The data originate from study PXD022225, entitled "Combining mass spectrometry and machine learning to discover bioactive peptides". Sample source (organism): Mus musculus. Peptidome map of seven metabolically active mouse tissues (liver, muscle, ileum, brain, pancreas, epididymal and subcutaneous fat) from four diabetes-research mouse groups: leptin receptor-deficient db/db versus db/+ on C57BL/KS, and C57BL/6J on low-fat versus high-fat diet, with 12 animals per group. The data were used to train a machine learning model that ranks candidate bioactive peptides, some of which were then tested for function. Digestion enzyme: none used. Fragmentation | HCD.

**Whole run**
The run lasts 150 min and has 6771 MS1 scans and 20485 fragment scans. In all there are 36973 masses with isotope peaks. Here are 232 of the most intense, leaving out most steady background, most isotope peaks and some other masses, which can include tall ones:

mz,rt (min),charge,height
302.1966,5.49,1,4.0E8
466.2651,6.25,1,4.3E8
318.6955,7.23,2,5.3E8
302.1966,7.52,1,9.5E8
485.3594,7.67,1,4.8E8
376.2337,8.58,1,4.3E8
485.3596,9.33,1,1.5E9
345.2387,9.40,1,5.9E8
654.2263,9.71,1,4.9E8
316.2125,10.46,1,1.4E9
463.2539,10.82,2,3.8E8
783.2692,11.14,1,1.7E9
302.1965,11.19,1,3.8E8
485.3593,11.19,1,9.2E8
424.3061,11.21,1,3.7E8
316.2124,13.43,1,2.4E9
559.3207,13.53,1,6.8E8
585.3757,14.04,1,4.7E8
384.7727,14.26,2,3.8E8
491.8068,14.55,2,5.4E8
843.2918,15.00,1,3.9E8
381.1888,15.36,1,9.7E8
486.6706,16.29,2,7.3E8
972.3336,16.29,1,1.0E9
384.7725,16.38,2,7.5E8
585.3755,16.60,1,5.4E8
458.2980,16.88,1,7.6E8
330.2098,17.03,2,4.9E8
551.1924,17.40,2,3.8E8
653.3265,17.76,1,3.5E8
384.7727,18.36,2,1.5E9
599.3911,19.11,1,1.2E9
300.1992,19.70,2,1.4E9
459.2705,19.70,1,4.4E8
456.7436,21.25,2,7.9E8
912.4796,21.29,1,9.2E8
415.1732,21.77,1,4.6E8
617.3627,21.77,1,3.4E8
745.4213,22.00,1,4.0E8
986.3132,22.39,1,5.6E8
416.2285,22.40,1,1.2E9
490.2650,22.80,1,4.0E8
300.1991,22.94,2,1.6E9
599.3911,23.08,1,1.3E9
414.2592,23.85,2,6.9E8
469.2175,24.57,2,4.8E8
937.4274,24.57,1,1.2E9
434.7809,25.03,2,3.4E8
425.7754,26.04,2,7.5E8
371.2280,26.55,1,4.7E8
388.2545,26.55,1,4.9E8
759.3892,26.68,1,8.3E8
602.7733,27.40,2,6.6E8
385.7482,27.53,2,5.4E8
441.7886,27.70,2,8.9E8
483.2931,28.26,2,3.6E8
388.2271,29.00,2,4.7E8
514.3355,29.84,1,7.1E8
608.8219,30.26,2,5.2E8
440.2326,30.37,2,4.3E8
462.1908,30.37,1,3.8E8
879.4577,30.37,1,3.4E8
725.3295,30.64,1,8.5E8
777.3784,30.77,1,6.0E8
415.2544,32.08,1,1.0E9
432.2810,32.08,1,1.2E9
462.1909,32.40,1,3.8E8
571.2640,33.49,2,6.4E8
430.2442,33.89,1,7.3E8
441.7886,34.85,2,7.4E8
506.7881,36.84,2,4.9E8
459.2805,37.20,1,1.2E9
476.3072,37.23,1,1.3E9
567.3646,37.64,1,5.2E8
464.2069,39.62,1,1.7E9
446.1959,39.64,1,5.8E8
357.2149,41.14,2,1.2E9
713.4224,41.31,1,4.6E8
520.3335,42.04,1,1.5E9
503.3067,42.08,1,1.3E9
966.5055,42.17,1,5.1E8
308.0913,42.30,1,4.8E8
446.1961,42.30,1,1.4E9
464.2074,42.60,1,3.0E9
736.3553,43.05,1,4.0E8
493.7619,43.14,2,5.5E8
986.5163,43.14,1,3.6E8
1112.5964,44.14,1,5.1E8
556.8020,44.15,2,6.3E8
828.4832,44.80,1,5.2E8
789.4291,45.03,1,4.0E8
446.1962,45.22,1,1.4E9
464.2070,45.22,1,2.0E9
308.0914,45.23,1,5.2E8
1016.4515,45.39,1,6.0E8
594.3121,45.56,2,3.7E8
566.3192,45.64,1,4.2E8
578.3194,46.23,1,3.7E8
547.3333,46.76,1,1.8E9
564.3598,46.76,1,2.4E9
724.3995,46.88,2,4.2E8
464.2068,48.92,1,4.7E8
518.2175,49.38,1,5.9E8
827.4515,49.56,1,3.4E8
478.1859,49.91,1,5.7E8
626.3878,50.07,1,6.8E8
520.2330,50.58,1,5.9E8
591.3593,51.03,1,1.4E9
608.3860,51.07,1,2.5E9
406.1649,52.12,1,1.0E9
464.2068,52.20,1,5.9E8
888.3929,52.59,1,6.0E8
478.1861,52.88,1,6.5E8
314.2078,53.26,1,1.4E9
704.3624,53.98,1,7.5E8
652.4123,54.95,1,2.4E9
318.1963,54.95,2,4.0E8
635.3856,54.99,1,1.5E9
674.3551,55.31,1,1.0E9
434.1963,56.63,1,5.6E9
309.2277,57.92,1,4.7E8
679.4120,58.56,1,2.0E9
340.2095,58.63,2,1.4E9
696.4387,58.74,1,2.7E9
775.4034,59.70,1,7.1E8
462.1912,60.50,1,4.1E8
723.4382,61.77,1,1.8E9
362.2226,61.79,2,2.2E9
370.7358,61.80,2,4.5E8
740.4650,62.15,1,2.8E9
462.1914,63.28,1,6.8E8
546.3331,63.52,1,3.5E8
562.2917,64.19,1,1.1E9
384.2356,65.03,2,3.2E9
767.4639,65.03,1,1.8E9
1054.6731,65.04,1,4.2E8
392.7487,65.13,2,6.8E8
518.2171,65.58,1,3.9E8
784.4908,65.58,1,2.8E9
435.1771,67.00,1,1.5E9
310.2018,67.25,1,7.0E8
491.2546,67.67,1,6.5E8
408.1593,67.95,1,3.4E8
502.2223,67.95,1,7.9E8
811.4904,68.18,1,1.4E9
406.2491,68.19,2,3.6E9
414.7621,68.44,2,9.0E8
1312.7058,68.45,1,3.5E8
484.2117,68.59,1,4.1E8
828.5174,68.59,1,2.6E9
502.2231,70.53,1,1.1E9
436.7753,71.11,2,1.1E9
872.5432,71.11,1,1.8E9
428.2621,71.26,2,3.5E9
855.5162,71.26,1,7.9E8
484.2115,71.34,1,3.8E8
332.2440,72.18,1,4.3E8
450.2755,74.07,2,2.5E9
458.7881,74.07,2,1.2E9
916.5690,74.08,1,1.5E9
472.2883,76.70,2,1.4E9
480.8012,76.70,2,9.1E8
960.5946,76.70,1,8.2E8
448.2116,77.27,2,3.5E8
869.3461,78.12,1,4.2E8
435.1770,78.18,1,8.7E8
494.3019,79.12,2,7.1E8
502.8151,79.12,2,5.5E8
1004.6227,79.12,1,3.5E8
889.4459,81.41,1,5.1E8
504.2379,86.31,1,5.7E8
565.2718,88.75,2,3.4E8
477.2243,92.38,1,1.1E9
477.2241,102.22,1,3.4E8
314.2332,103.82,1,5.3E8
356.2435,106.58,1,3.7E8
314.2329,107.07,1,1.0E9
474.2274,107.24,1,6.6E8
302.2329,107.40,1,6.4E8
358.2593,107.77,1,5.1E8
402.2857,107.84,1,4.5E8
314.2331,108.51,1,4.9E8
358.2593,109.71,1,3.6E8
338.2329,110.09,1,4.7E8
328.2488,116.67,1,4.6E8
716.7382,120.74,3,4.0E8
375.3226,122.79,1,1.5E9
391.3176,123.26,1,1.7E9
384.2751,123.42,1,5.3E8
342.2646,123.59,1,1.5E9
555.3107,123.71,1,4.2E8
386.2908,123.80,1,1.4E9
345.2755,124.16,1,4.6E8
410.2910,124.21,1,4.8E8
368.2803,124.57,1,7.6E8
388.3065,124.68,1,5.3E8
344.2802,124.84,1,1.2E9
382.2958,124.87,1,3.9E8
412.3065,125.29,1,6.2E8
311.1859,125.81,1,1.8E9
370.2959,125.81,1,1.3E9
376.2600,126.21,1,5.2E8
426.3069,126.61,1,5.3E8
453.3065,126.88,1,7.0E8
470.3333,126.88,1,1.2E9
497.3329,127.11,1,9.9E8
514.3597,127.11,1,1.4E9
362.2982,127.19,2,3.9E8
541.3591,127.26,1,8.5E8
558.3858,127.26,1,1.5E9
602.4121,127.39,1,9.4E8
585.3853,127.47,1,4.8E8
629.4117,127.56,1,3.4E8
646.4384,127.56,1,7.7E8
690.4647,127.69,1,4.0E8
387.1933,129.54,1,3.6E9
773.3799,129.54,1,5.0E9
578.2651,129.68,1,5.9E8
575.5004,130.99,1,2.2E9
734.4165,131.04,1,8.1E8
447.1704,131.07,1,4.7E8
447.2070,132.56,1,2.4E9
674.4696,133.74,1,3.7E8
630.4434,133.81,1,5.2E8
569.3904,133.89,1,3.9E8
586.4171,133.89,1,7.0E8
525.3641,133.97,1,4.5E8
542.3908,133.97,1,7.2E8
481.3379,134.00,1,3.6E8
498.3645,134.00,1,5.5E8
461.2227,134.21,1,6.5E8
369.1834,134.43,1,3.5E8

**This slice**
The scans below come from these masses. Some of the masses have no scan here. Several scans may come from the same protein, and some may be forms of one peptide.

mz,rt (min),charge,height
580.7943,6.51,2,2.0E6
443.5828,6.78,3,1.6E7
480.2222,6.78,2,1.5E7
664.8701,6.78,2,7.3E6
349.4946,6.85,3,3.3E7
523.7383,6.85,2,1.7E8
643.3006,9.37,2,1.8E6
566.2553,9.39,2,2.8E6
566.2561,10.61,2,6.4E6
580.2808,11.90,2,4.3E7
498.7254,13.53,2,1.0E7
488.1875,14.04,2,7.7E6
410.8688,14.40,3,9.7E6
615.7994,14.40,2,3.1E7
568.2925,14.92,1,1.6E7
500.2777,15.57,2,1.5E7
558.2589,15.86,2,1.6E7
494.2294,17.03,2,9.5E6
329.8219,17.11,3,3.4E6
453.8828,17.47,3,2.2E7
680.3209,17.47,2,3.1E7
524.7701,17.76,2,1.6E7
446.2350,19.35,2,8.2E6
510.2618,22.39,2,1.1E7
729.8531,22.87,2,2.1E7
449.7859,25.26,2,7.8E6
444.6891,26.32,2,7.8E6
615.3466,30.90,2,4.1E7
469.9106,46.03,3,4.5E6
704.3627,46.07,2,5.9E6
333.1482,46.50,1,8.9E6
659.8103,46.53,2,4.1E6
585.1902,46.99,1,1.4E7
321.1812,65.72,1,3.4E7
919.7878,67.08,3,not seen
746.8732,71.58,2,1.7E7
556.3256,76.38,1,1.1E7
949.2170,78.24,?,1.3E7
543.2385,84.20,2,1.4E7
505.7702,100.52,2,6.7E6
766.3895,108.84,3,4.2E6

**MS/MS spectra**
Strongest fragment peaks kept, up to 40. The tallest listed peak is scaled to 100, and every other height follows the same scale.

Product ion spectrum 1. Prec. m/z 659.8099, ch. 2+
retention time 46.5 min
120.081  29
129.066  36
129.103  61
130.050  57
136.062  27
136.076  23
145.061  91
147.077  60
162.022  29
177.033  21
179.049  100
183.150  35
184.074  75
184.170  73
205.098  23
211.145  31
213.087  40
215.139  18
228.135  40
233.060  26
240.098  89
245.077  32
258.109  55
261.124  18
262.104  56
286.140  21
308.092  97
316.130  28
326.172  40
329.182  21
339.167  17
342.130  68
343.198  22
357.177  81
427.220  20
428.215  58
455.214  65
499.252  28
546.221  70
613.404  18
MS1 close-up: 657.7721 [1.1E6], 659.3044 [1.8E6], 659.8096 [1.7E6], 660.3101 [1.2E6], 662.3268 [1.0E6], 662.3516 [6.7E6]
Plausible peptides:
* (ac)-SQVAAESTAGLDQ, probability 0.99
Protein: ATP-dependent RNA helicase DDX3Y (Ddx3y, Q62095)
Ion assignments: y1-H2O+ (129.066), b1+ (130.050), y1+ (147.077), b2-H2O+ (240.098), y2-NH3+ (245.077), b2+ (258.109), y2+ (262.104), internal-GLD (286.140), a3+ (329.182), b3-H2O+ (339.167), internal-TAGL (343.198), b3+ (357.177), b4+ (428.215), b5+ (499.252)

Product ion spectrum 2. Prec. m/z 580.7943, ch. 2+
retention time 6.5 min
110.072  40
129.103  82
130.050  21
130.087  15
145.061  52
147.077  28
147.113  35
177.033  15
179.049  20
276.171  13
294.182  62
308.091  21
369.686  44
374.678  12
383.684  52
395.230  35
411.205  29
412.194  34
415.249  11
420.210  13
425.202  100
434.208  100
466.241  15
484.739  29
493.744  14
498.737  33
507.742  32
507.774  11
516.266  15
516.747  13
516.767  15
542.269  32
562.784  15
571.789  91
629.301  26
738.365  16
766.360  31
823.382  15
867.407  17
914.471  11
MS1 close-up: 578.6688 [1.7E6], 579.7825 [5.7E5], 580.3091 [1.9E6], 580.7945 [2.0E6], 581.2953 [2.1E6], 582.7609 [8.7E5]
Plausible peptides:
* EQRSQHTFK, probability 0.90
Protein: Chromodomain-helicase-DNA-binding protein 9 (Chd9, Q8BYH8)
Ion assignments: imm(H) (110.072), y1-H2O+ (129.103), y1-NH3+ (130.087), y1+ (147.113), y2-H2O+ (276.171), y2+ (294.182), b6-H2O++ (374.678), b6++ (383.684), y3+ (395.230), b7-H2O++ (425.202), b7++ (434.208), b8-H2O++ (498.737), b8++ (507.742), precursor-H2O++ (571.789), b5+ (629.301), a6+ (738.365), b6+ (766.360), b7+ (867.407)

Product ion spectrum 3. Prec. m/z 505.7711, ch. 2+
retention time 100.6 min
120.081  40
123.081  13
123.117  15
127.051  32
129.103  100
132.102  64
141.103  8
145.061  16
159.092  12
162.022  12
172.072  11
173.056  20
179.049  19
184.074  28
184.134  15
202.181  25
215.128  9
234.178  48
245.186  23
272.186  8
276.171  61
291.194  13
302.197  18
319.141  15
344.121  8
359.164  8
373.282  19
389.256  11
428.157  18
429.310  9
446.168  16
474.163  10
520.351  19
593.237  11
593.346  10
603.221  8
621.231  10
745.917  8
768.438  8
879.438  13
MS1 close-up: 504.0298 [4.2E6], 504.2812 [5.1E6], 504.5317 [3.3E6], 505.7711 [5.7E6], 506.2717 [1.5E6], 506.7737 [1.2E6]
Plausible peptides:
* GDNGFFKIL, probability 0.99
Protein: Cathepsin B (Ctsb, P10605)
Ion assignments: imm(F) (120.081), y1+ (132.102), a2+ (145.061), b2+ (173.056), y2+ (245.186), internal-NGF (319.141), b4+ (344.121), y3+ (373.282), internal-FKI (389.256), b5-NH3+ (474.163), y4+ (520.351), b6-NH3+ (621.231), b8+ (879.438)

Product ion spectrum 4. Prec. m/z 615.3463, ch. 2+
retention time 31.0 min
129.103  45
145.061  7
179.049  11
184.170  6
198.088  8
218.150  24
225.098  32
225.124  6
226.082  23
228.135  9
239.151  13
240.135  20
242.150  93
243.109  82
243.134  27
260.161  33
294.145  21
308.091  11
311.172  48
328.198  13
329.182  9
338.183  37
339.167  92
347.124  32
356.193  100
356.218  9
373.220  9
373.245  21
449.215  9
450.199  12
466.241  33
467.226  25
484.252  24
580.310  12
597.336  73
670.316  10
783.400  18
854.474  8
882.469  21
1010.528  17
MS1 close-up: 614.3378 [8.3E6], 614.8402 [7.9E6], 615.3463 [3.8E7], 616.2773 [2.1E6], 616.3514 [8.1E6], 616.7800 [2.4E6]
Plausible peptides: not identified

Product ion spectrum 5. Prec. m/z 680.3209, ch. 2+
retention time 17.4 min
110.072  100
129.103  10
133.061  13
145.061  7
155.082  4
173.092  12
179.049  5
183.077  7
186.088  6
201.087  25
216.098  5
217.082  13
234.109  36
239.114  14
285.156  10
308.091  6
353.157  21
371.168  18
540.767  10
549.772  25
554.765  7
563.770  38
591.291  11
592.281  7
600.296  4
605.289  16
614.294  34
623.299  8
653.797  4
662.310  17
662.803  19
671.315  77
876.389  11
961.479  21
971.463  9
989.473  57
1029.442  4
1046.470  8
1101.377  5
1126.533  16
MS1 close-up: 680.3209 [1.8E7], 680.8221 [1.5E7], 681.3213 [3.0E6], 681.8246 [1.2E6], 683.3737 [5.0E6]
Plausible peptides:
* EAISDRTCIHTN, probability 0.99
Protein: Cathepsin B (Ctsb, P10605)
Ion assignments: imm(H) (110.072), y1+ (133.061), a2+ (173.092), b2-H2O+ (183.077), b2+ (201.087), y2-H2O+ (216.098), y2-NH3+ (217.082), y2+ (234.109), internal-HT (239.114), y3-H2O+ (353.157), y3+ (371.168), b10-H2O++ (554.765), b10++ (563.770), b11-H2O++ (605.289), b11++ (614.294), precursor-H2O++ (671.315), b8+ (876.389), a9+ (961.479), b9-H2O+ (971.463), b9+ (989.473), y9-NH3+ (1029.442), y9+ (1046.470), b10+ (1126.533)

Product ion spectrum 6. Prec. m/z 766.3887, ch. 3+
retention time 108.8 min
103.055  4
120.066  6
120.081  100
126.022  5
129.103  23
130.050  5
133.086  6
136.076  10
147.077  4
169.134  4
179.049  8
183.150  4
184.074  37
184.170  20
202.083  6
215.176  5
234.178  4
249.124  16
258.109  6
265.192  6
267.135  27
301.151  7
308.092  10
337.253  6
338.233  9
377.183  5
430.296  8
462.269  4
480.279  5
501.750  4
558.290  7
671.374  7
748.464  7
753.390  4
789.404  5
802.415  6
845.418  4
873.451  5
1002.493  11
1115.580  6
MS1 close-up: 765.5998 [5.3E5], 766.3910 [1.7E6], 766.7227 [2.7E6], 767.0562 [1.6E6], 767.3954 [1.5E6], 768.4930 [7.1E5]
Plausible peptides:
* NSVKEIMAEIYKNGPVEGAFT, probability 0.99
Protein: Cathepsin B (Ctsb, P10605)
Ion assignments: y1+ (120.066), imm(F) (120.081), imm(Y) (136.076), b2-H2O+ (184.074), b2+ (202.083), y2-H2O+ (249.124), internal-EGA (258.109), y2+ (267.135), b3+ (301.151), y4-H2O+ (377.183), b9++ (501.750), b5+ (558.290), b6+ (671.374), b14++ (789.404), b7+ (802.415), b8+ (873.451), b9+ (1002.493), b10+ (1115.580)

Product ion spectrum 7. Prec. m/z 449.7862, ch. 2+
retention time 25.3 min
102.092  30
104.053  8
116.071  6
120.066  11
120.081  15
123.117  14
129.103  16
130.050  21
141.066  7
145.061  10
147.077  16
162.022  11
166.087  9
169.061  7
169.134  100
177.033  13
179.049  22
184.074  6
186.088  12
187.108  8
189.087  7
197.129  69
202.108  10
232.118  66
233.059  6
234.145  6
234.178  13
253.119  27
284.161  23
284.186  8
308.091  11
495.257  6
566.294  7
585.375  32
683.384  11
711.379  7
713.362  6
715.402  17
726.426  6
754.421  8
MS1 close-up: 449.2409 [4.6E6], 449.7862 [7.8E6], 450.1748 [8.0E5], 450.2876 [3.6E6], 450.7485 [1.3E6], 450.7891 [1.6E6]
Plausible peptides: no reliable match

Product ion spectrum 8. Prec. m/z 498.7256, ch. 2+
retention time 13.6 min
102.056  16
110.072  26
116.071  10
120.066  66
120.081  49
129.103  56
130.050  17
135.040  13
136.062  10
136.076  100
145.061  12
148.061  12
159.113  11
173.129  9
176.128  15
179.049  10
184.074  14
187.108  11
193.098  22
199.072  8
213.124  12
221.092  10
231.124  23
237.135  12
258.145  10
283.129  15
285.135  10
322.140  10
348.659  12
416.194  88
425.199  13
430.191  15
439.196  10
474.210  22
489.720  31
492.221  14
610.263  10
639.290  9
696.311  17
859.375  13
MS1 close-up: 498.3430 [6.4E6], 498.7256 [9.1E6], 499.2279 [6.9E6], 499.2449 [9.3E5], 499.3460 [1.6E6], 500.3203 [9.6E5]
Plausible peptides:
* EDKHFGYT, probability 0.90
Protein: Cathepsin B (Ctsb, P10605)
Ion assignments: a1+ (102.056), imm(H) (110.072), y1+ (120.066), imm(F) (120.081), imm(Y) (136.076), internal-GY-CO (193.098), internal-GY (221.092), y2+ (283.129), internal-HF (285.135), y3-H2O+ (322.140), b6-H2O++ (348.659), y7-H2O++ (425.199), b7-H2O++ (430.191), b7++ (439.196), precursor-H2O++ (489.720), b4-H2O+ (492.221), b5-H2O+ (639.290), b6-H2O+ (696.311), b7-H2O+ (859.375)

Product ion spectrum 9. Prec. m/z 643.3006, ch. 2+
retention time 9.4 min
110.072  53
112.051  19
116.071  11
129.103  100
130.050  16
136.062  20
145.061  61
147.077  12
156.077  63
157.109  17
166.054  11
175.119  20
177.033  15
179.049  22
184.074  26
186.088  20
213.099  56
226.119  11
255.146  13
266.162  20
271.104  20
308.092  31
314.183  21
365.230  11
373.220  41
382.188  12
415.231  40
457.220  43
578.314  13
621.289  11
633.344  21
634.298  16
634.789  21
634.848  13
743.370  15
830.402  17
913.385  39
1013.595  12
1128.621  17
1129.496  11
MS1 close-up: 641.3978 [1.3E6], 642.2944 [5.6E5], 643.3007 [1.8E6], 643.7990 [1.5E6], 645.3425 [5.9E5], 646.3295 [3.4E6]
Plausible peptides:
* RPPCTGEGDTPR, probability 0.90
Protein: Cathepsin B (Ctsb, P10605)
Ion assignments: y1-H2O+ (157.109), y1+ (175.119), y2-NH3+ (255.146), y3+ (373.220), precursor-H2O++ (634.298), precursor-NH3++ (634.789), b9+ (913.385), y11+ (1129.496)

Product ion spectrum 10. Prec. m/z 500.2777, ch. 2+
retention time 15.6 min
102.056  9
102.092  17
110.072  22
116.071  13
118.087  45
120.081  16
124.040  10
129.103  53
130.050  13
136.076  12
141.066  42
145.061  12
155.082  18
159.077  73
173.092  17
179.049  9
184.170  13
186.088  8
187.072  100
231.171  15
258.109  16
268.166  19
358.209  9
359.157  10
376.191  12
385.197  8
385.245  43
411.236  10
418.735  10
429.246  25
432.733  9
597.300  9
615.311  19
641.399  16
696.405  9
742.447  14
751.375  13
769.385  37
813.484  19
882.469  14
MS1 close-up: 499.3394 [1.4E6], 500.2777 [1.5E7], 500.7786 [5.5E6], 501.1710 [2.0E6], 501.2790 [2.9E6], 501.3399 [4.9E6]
Plausible peptides:
* TLGGASGAGPLV, probability 0.70
* TLGGASGAPGLV, probability 0.20
Protein: Spectrin beta chain (Sptbn4, Q8VIE5), if the peptide is right
Ion assignments (best match): y1+ (118.087), internal-GGA (186.088), y2+ (231.171), internal-GPL (268.166), y4+ (385.245), b8-H2O+ (597.300), b8+ (615.311), b10-H2O+ (751.375), b10+ (769.385), b11+ (882.469)

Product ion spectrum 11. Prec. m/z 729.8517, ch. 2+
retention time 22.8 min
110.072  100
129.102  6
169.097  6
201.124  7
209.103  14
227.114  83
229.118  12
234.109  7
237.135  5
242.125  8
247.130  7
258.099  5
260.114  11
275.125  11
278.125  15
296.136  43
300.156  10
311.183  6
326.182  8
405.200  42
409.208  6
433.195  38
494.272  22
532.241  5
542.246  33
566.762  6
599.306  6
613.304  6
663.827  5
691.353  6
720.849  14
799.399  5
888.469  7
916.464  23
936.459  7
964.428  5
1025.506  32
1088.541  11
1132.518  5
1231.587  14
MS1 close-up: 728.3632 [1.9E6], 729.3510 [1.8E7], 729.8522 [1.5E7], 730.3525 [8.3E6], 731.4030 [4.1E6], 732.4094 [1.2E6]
Relative to scan 5, the neutral mass is about 99.06 Da heavier. Recurring here: scan 5's y2+. Moved by the same mass, divided by the ion's charge: that scan's b2+ to 300.156 (b3+ here), b9+ to 1088.541 (b10+ here), b10++ to 613.304 (b11++ here), b11++ to 663.827 (b12++ here).
Plausible peptides:
* VEAISDRTCIHTN, probability 0.90
Protein: Cathepsin B (Ctsb, P10605)
Ion assignments: imm(H) (110.072), a2+ (201.124), b2+ (229.118), y2+ (234.109), b3+ (300.156), b11++ (613.304), b12++ (663.827), precursor-H2O++ (720.849), b10+ (1088.541)

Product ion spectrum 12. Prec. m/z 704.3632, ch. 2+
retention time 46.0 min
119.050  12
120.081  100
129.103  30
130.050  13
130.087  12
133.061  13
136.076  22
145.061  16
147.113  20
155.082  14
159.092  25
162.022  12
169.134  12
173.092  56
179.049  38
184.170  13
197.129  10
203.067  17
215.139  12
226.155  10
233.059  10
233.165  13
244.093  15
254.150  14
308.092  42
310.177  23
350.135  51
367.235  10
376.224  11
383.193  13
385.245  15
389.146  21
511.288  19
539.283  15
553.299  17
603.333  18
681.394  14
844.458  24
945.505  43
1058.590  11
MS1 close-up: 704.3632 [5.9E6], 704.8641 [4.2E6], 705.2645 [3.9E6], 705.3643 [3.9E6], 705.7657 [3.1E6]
Plausible peptides:
* SDFLTYKSGVYK, probability 0.99
Protein: Cathepsin B (Ctsb, P10605)
Ion assignments: imm(F) (120.081), y1-H2O+ (129.103), y1-NH3+ (130.087), imm(Y) (136.076), internal-SG (145.061), y1+ (147.113), internal-LT-H2O (197.129), b2+ (203.067), internal-LT (215.139), y2+ (310.177), b3+ (350.135), y5+ (553.299), y10++ (603.333), y6+ (681.394), y7+ (844.458), y8+ (945.505), y9+ (1058.590)

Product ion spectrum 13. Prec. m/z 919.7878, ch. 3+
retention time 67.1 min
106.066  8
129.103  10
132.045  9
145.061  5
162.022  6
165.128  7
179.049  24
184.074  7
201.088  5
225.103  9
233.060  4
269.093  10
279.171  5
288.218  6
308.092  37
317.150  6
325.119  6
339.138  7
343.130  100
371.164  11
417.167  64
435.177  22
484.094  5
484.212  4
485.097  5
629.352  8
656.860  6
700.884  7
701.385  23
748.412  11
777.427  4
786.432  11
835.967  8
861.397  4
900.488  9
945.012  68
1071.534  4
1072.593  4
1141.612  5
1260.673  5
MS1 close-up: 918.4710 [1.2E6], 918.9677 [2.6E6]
Plausible peptides: no confident match

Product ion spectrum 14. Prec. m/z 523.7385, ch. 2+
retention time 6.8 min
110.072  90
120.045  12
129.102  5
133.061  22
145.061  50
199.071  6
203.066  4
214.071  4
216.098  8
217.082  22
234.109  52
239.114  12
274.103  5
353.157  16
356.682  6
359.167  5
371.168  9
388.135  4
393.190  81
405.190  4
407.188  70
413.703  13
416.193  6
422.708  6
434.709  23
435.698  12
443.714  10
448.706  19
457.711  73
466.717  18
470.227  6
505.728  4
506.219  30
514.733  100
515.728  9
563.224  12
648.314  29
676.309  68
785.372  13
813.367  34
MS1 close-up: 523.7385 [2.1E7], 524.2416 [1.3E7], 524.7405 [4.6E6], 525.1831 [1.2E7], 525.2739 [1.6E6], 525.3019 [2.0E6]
Compared with scan 5, this peptide measures about 313.16 Da lighter. Recurring here: that scan's y1+, y2+ and y3+. Shifted by that mass, divided by the ion's charge: that scan's b8+ to 563.224 (b5+ here), b9+ to 676.309 (b6+ here), b10+ to 813.367 (b7+ here), b10++ to 407.188 (b7++ here), b11++ to 457.711 (b8++ here).
Plausible peptides:
* SDRTCIHTN, probability 0.99
Protein: Cathepsin B (Ctsb, P10605)
Ion assignments: imm(H) (110.072), y1+ (133.061), b2+ (203.066), y2-H2O+ (216.098), y2-NH3+ (217.082), y2+ (234.109), internal-HT (239.114), y3-H2O+ (353.157), b3+ (359.167), y3+ (371.168), b7++ (407.188), y7-H2O++ (413.703), y7++ (422.708), b8-H2O++ (448.706), b8++ (457.711), precursor-H2O++ (514.733), b5+ (563.224), a6+ (648.314), b6+ (676.309), a7+ (785.372), b7+ (813.367)

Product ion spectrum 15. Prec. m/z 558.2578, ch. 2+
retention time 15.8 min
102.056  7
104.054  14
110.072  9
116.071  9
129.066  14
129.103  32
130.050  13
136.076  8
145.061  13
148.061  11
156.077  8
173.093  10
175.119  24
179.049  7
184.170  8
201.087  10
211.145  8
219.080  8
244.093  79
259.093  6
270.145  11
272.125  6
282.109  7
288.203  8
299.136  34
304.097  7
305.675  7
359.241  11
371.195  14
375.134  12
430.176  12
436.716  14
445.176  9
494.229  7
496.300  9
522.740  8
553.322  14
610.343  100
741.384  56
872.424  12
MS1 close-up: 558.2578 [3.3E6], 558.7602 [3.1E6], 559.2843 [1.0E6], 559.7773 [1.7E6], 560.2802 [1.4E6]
Plausible peptides:
* AGDMMGGHAIR, probability 0.99
Protein: Cathepsin B (Ctsb, P10605)
Ion assignments: imm(M) (104.054), imm(H) (110.072), b2+ (129.066), y1+ (175.119), b3+ (244.093), y2+ (288.203), internal-GDM (304.097), y6++ (305.675), y3+ (359.241), y7++ (371.195), b4+ (375.134), y8++ (436.716), y9++ (494.229), y4+ (496.300), y10++ (522.740), y5+ (553.322), y6+ (610.343), y7+ (741.384), y8+ (872.424)

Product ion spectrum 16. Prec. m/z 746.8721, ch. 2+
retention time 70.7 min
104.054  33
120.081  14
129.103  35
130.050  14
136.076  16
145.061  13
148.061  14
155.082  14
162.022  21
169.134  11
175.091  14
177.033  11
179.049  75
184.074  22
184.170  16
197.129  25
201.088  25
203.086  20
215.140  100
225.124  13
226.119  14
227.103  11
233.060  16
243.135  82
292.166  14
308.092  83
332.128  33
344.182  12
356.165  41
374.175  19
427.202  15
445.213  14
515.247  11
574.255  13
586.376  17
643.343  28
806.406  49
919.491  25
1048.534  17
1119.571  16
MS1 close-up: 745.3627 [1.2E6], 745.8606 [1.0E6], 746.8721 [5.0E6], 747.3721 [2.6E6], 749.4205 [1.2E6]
Plausible peptides:
* EIMAEIYKNGPVE, probability 0.99
Protein: Cathepsin B (Ctsb, P10605)
Ion assignments: imm(M) (104.054), y1-H2O+ (130.050), imm(Y) (136.076), y1+ (148.061), internal-GP (155.082), internal-PV-CO (169.134), internal-MA-CO (175.091), internal-PV (197.129), internal-AE (201.088), internal-MA (203.086), a2+ (215.140), b2-H2O+ (225.124), b2+ (243.135), internal-YK (292.166), internal-MAE (332.128), y3+ (344.182), b3-H2O+ (356.165), b3+ (374.175), b4-H2O+ (427.202), b4+ (445.213), y5+ (515.247), b5+ (574.255), y6+ (643.343), y7+ (806.406), y8+ (919.491), y9+ (1048.534), y10+ (1119.571)

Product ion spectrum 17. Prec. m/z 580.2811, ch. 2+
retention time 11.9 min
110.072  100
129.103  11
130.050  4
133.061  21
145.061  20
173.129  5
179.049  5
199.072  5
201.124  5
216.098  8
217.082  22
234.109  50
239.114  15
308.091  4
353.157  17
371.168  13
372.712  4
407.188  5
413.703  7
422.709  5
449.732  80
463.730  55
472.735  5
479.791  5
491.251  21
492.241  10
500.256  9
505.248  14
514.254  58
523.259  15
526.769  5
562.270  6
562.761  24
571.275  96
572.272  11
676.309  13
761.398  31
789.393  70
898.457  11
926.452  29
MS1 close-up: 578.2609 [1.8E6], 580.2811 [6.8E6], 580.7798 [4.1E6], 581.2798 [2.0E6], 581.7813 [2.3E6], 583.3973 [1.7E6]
Against scan 14, this peptide measures about 113.09 Da heavier. The peaks in common include that scan's y1+, y2+, y3+ and y7++. Shifted by that mass, divided by the ion's charge: that scan's b5+ to 676.309 (b6+ here), b6+ to 789.393 (b7+ here), b7+ to 926.452 (b8+ here), b7++ to 463.730 (b8++ here), b8++ to 514.254 (b9++ here).
Plausible peptides:
* ISDRTCIHTN, probability 0.99
Protein: Cathepsin B (Ctsb, P10605)
Ion assignments: imm(H) (110.072), y1+ (133.061), a2+ (173.129), b2+ (201.124), y2-H2O+ (216.098), y2-NH3+ (217.082), y2+ (234.109), internal-HT (239.114), y3-H2O+ (353.157), y3+ (371.168), y7-H2O++ (413.703), y7++ (422.709), b8++ (463.730), b9-H2O++ (505.248), b9++ (514.254), precursor-H2O++ (571.275), b6+ (676.309), a7+ (761.398), b7+ (789.393), a8+ (898.457), b8+ (926.452)

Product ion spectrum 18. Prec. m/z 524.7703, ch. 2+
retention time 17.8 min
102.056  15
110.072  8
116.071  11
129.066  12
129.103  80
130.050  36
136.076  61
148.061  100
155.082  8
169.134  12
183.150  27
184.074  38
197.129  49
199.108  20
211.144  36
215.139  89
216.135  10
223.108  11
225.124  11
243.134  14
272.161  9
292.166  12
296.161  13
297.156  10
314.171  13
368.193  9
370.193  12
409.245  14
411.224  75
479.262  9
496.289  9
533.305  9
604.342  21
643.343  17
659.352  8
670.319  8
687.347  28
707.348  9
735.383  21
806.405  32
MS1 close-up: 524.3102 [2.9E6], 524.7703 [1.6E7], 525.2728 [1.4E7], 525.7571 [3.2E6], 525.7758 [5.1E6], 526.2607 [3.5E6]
Compared with scan 16, the neutral mass is about 444.20 Da lighter. The peaks in common include that scan's b2+, y1+, y6+ and y7+.
Plausible peptides:
* EIYKNGPVE, probability 0.90
Protein: Cathepsin B (Ctsb, P10605)
Ion assignments: a1+ (102.056), y1-H2O+ (130.050), imm(Y) (136.076), y1+ (148.061), internal-GP (155.082), internal-PV-CO (169.134), internal-PV (197.129), a2+ (215.139), b2-H2O+ (225.124), b2+ (243.134), internal-YK (292.166), internal-NGPV (368.193), y6+ (643.343), b6-H2O+ (687.347), y7+ (806.405)

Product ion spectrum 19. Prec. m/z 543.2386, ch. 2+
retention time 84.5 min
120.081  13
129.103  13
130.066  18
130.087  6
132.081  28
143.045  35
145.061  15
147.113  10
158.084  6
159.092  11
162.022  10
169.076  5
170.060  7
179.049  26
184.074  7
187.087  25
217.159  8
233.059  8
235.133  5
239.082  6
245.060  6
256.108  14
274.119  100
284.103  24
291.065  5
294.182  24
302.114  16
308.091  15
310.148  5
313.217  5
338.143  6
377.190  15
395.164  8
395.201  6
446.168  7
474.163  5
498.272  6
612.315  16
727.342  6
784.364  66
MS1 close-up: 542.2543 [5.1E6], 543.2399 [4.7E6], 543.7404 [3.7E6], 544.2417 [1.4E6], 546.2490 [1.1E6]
Plausible peptides:
* DWGDNGFFK, probability 0.99
Protein: Cathepsin B (Ctsb, P10605)
Ion assignments: imm(F) (120.081), y1-H2O+ (129.103), y1-NH3+ (130.087), y1+ (147.113), imm(W) (159.092), a2+ (274.119), b2-H2O+ (284.103), y2+ (294.182), b2+ (302.114), a4+ (446.168), b4+ (474.163), y4+ (498.272), y5+ (612.315), y6+ (727.342), y7+ (784.364)

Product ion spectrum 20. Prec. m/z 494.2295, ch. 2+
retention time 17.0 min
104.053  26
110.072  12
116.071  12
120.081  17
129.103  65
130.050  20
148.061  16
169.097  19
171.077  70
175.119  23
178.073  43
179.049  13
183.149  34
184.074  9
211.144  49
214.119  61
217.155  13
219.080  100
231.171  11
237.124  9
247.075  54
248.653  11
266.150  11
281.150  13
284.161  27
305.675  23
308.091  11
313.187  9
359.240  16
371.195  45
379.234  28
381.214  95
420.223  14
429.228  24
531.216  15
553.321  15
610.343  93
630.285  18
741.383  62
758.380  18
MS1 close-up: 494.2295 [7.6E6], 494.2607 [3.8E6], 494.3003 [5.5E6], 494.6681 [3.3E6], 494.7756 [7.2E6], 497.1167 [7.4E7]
Relative to scan 15, the neutral mass is about 128.06 Da lighter. The peaks in common include that scan's y1+, y3+, y5+, y6+, y6++, y7+ and y7++. Shifted by that mass: that scan's b4+ to 247.075 (b2+ here).
Plausible peptides:
* DMMGGHAIR, probability 0.99
Protein: Cathepsin B (Ctsb, P10605)
Ion assignments: imm(M) (104.053), imm(H) (110.072), y1+ (175.119), a2+ (219.080), b2+ (247.075), y4++ (248.653), y6++ (305.675), y3+ (359.240), y7++ (371.195), y5+ (553.321), y6+ (610.343), y7+ (741.383)

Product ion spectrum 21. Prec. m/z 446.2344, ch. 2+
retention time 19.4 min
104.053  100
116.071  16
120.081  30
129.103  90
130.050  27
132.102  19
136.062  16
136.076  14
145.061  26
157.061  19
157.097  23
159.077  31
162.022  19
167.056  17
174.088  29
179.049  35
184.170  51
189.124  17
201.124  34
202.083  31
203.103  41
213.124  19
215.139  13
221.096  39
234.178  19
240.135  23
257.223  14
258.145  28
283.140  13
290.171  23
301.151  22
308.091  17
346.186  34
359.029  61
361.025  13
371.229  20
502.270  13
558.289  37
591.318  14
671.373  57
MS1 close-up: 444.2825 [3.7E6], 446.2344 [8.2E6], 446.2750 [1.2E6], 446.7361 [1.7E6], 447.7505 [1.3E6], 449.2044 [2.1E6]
Against scan 6, this peptide measures about 1405.69 Da lighter. The peaks in common include that scan's b2+, b3+, b5+ and b6+.
Plausible peptides:
* NSVKEIMA, probability 0.98
Protein: Cathepsin B (Ctsb, P10605)
Ion assignments: imm(M) (104.053), a2+ (174.088), b2+ (202.083), y2+ (221.096), b3-H2O+ (283.140), b3+ (301.151), internal-KEI (371.229), internal-KEIM (502.270), b5+ (558.289), y5+ (591.318), b6+ (671.373)

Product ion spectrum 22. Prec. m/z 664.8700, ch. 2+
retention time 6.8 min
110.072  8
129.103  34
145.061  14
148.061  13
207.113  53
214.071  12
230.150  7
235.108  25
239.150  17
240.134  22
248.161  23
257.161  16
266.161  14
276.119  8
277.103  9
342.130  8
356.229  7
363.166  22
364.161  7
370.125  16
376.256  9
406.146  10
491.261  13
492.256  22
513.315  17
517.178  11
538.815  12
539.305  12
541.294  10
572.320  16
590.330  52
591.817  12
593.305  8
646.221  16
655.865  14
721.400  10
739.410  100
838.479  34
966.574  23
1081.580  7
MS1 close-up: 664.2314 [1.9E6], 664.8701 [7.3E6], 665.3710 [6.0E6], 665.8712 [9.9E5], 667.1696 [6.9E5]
Plausible peptides:
* SFQKVPEHKTK, probability 0.90
Protein: Vitamin K epoxide reductase complex subunit 1 (Vkorc1, Q9CRC0)
Ion assignments: imm(H) (110.072), y1-H2O+ (129.103), a2+ (207.113), y2-H2O+ (230.150), b2+ (235.108), y2+ (248.161), internal-QK (257.161), internal-HK (266.161), internal-QKV (356.229), b3+ (363.166), internal-PEH (364.161), y3+ (376.256), b4+ (491.261), internal-PEHK (492.256), y4+ (513.315), y9-H2O++ (538.815), y9-NH3++ (539.305), b9++ (541.294), b5-H2O+ (572.320), b5+ (590.330), b10++ (591.817), internal-PEHKT (593.305), precursor-H2O++ (655.865), y6-H2O+ (721.400), y6+ (739.410), y7+ (838.479), y8+ (966.574), b9+ (1081.580)

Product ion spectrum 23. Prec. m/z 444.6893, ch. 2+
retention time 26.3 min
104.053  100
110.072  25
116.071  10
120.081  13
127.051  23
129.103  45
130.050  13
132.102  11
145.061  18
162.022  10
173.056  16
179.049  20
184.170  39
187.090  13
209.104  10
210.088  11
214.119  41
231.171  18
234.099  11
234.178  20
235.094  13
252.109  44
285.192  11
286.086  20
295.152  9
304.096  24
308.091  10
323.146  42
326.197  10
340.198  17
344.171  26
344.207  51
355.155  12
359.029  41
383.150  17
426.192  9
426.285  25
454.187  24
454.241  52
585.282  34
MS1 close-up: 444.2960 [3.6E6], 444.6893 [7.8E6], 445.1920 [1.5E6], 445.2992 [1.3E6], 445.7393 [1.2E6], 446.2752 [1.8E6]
Plausible peptides:
* GDMMGGHAI, probability 0.99
Protein: Cathepsin B (Ctsb, P10605)
Ion assignments: imm(M) (104.053), imm(H) (110.072), y1+ (132.102), a2+ (145.061), b2+ (173.056), internal-GGH (252.109), b3-H2O+ (286.086), b3+ (304.096), internal-GGHA (323.146), y3+ (340.198), internal-MGGH (383.150), y5+ (454.241), y6+ (585.282)

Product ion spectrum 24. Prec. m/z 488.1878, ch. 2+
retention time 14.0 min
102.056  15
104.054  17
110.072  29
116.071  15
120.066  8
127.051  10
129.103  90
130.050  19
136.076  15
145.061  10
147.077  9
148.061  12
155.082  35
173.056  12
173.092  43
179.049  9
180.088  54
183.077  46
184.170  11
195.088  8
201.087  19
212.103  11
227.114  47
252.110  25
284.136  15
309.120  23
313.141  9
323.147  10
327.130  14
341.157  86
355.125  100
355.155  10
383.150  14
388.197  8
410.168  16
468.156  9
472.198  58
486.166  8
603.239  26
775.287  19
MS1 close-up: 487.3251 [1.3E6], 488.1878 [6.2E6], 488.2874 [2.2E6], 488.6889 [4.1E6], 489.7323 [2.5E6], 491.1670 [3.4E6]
Plausible peptides:
* EAGDMMGGHA, probability 0.99
Protein: Cathepsin B (Ctsb, P10605)
Ion assignments: a1+ (102.056), imm(M) (104.054), imm(H) (110.072), internal-GD-CO (145.061), internal-GD (173.056), a2+ (173.092), b2-H2O+ (183.077), internal-GH (195.088), b2+ (201.087), y2+ (227.114), internal-GGH (252.110), y3+ (284.136), y4-H2O+ (323.147), y4+ (341.157), b4-H2O+ (355.125), internal-MGGH (383.150), y5+ (472.198), b5-H2O+ (486.166), y6+ (603.239), y8+ (775.287)

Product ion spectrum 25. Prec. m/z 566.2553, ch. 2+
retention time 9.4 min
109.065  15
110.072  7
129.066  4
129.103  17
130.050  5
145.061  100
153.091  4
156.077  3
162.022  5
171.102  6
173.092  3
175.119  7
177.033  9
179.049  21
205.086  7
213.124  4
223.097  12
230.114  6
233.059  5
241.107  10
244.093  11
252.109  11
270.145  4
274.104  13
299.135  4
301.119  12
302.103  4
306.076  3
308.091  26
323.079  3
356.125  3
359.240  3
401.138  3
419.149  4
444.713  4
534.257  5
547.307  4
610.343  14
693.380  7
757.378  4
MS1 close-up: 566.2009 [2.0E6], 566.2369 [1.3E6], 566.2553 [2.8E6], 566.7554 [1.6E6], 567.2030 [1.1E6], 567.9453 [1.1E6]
Compared with scan 15, the neutral mass is about 16.00 Da heavier. The peaks in common include that scan's b2+, b3+, y1+, y3+ and y6+. Shifted by that mass, divided by the ion's charge: that scan's y7+ to 757.378, y8++ to 444.713.
Plausible peptides:
* AGDMM(ox)GGHAIR, probability 0.90
Protein: Cathepsin B (Ctsb, P10605)
Ion assignments: imm(H) (110.072), b2+ (129.066), y1+ (175.119), b3+ (244.093), y3+ (359.240), y8++ (444.713), precursor-CH4SO++ (534.257), y6+ (610.343), y7-CH4SO+ (693.380), y7+ (757.378)

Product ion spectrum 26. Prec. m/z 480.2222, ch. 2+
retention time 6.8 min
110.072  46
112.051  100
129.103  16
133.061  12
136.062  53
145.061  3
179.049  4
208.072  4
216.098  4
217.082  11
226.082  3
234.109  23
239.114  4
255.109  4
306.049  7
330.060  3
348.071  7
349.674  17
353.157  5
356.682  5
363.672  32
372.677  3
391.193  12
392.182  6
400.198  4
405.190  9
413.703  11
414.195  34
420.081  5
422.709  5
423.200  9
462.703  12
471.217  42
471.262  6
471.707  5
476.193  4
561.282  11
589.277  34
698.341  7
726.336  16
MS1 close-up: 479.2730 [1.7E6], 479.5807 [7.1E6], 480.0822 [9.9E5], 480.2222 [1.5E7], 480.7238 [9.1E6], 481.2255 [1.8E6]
Compared with scan 14, the neutral mass is about 87.03 Da lighter. Shared peaks include that scan's y1+, y2+ and y7++. Shifted by that mass, divided by the ion's charge: that scan's b5+ to 476.193 (b4+ here), b6+ to 589.277 (b5+ here), b7+ to 726.336 (b6+ here), b7++ to 363.672 (b6++ here), b8++ to 414.195 (b7++ here).
Plausible peptides:
* DRTCIHTN, probability 0.90
Protein: Cathepsin B (Ctsb, P10605)
Ion assignments: imm(H) (110.072), y1+ (133.061), y2-H2O+ (216.098), y2-NH3+ (217.082), y2+ (234.109), internal-HT (239.114), b2-NH3+ (255.109), y3-H2O+ (353.157), b6++ (363.672), b7-H2O++ (405.190), y7-H2O++ (413.703), b7++ (414.195), y7++ (422.709), precursor-H2O++ (471.217), precursor-NH3++ (471.707), b4+ (476.193), a5+ (561.282), b5+ (589.277), a6+ (698.341), b6+ (726.336)

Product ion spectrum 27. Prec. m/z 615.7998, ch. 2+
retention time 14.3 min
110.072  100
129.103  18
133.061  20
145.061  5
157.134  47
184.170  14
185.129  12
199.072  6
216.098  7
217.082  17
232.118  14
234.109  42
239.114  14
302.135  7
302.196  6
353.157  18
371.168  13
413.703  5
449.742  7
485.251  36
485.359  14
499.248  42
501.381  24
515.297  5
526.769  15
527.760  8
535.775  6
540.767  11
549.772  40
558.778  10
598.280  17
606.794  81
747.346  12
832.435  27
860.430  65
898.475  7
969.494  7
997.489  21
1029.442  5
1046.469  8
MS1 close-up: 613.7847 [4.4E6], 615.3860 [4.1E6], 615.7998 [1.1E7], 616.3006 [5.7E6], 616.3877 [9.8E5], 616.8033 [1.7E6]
Against scan 17, this peptide measures about 71.04 Da heavier. Recurring here: that scan's y1+, y2+ and y3+. Shifted by that mass, divided by the ion's charge: that scan's b6+ to 747.346 (b7+ here), b7+ to 860.430 (b8+ here), b8+ to 997.489 (b9+ here), b8++ to 499.248 (b9++ here), b9++ to 549.772 (b10++ here).
Plausible peptides:
* AISDRTCIHTN, probability 0.99
Protein: Cathepsin B (Ctsb, P10605)
Ion assignments: imm(H) (110.072), y1+ (133.061), a2+ (157.134), b2+ (185.129), y2-H2O+ (216.098), y2-NH3+ (217.082), y2+ (234.109), internal-HT (239.114), y3-H2O+ (353.157), y3+ (371.168), y7-H2O++ (413.703), b9++ (499.248), b10-H2O++ (540.767), b10++ (549.772), precursor-H2O++ (606.794), b7+ (747.346), a8+ (832.435), b8+ (860.430), a9+ (969.494), b9+ (997.489), y9-NH3+ (1029.442), y9+ (1046.469)

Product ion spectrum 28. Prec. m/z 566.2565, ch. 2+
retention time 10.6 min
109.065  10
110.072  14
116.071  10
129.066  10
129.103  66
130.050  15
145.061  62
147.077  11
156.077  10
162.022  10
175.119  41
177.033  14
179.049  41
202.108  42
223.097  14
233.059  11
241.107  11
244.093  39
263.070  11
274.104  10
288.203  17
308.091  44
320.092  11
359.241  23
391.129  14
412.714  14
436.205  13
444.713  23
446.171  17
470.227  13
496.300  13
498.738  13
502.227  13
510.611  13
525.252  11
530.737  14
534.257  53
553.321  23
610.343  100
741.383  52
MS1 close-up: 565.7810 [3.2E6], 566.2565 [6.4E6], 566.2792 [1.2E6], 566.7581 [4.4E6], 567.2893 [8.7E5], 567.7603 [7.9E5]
The same precursor as scan 25. A modification may sit on another residue here, which would move the fragments between the two sites. Shared peaks include that scan's b2+, b3+, y1+, y3+, y6+ and y8++.
Plausible peptides:
* AGDM(ox)MGGHAIR, probability 0.99
Protein: Cathepsin B (Ctsb, P10605)
Ion assignments: imm(H) (110.072), b2+ (129.066), y1+ (175.119), b3+ (244.093), internal-DM(ox) (263.070), y2+ (288.203), internal-GDM(ox) (320.092), y3+ (359.241), b4+ (391.129), y8-CH4SO++ (412.714), y8++ (444.713), y9-CH4SO++ (470.227), y4+ (496.300), y10-CH4SO++ (498.738), y9++ (502.227), y10++ (530.737), precursor-CH4SO++ (534.257), y5+ (553.321), y6+ (610.343), y7+ (741.383)

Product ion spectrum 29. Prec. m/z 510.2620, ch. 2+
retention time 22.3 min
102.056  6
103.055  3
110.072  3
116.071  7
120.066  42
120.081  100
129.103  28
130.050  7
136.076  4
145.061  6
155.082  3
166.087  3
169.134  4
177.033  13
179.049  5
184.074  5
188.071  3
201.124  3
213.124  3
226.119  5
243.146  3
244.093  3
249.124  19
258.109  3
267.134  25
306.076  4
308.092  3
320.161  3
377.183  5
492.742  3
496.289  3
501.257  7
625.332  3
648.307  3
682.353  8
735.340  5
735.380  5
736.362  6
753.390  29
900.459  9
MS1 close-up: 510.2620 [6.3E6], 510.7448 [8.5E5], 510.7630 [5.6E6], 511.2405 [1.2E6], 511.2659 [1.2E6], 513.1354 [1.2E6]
Plausible peptides:
* KNGPVEGAFT, probability 0.99
Protein: Cathepsin B (Ctsb, P10605)
Ion assignments: y1-H2O+ (102.056), y1+ (120.066), imm(F) (120.081), internal-GP (155.082), b2-NH3+ (226.119), b2+ (243.146), y2-H2O+ (249.124), internal-EGA (258.109), y2+ (267.134), y3-H2O+ (320.161), y4-H2O+ (377.183), b5+ (496.289), precursor-H2O++ (501.257), b6+ (625.332), b7+ (682.353), b8-H2O+ (735.380), b8-NH3+ (736.362), b8+ (753.390), b9+ (900.459)

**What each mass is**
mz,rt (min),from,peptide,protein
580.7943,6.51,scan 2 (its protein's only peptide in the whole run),EQRSQHTFK,Chd9 (rests on one peptide)
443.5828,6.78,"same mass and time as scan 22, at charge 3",SFQKVPEHKTK,Vkorc1
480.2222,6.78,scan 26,DRTCIHTN,Ctsb
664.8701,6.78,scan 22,SFQKVPEHKTK,Vkorc1
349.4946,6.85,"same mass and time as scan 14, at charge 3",SDRTCIHTN,Ctsb
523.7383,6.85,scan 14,SDRTCIHTN,Ctsb
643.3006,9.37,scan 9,RPPCTGEGDTPR,Ctsb
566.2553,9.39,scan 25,AGDMM(ox)GGHAIR,Ctsb
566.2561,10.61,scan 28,AGDM(ox)MGGHAIR,Ctsb
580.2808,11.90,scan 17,ISDRTCIHTN,Ctsb
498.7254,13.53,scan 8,EDKHFGYT,Ctsb
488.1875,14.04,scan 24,EAGDMMGGHA,Ctsb
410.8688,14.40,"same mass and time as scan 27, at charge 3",AISDRTCIHTN,Ctsb
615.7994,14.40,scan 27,AISDRTCIHTN,Ctsb
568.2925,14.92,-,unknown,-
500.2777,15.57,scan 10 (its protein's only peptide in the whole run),TLGGASGAGPLV (uncertain),"Sptbn4, if the peptide is right (rests on one peptide)"
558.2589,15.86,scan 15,AGDMMGGHAIR,Ctsb
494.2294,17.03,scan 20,DMMGGHAIR,Ctsb
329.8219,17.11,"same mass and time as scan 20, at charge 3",DMMGGHAIR,Ctsb
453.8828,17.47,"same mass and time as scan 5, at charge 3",EAISDRTCIHTN,Ctsb
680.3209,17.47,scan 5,EAISDRTCIHTN,Ctsb
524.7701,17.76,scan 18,EIYKNGPVE,Ctsb
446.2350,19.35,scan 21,NSVKEIMA,Ctsb
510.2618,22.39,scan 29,KNGPVEGAFT,Ctsb
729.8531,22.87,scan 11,VEAISDRTCIHTN,Ctsb
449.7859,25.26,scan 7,unknown,-
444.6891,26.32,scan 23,GDMMGGHAI,Ctsb
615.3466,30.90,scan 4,unknown,-
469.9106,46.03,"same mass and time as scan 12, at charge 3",SDFLTYKSGVYK,Ctsb
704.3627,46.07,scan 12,SDFLTYKSGVYK,Ctsb
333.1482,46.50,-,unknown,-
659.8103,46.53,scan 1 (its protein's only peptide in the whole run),(ac)-SQVAAESTAGLDQ,Ddx3y (rests on one peptide)
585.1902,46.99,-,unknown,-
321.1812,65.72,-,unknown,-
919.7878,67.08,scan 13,unknown,-
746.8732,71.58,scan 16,EIMAEIYKNGPVE,Ctsb
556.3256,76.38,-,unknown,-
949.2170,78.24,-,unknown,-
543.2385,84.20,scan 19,DWGDNGFFK,Ctsb
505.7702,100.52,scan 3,GDNGFFKIL,Ctsb
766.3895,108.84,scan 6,NSVKEIMAEIYKNGPVEGAFT,Ctsb

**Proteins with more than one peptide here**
- Scans 3, 5, 6, 8, 9, 11, 12, 14, 15, 16, 17, 18, 19, 20, 21, 23, 24, 25, 26, 27, 28 and 29: 20 peptides of Cathepsin B (Ctsb, P10605). These scans cover residues 114-126, 195-206, 221-228, 234-254, 257-268, 270-281 and 303-313 of its 339 residues.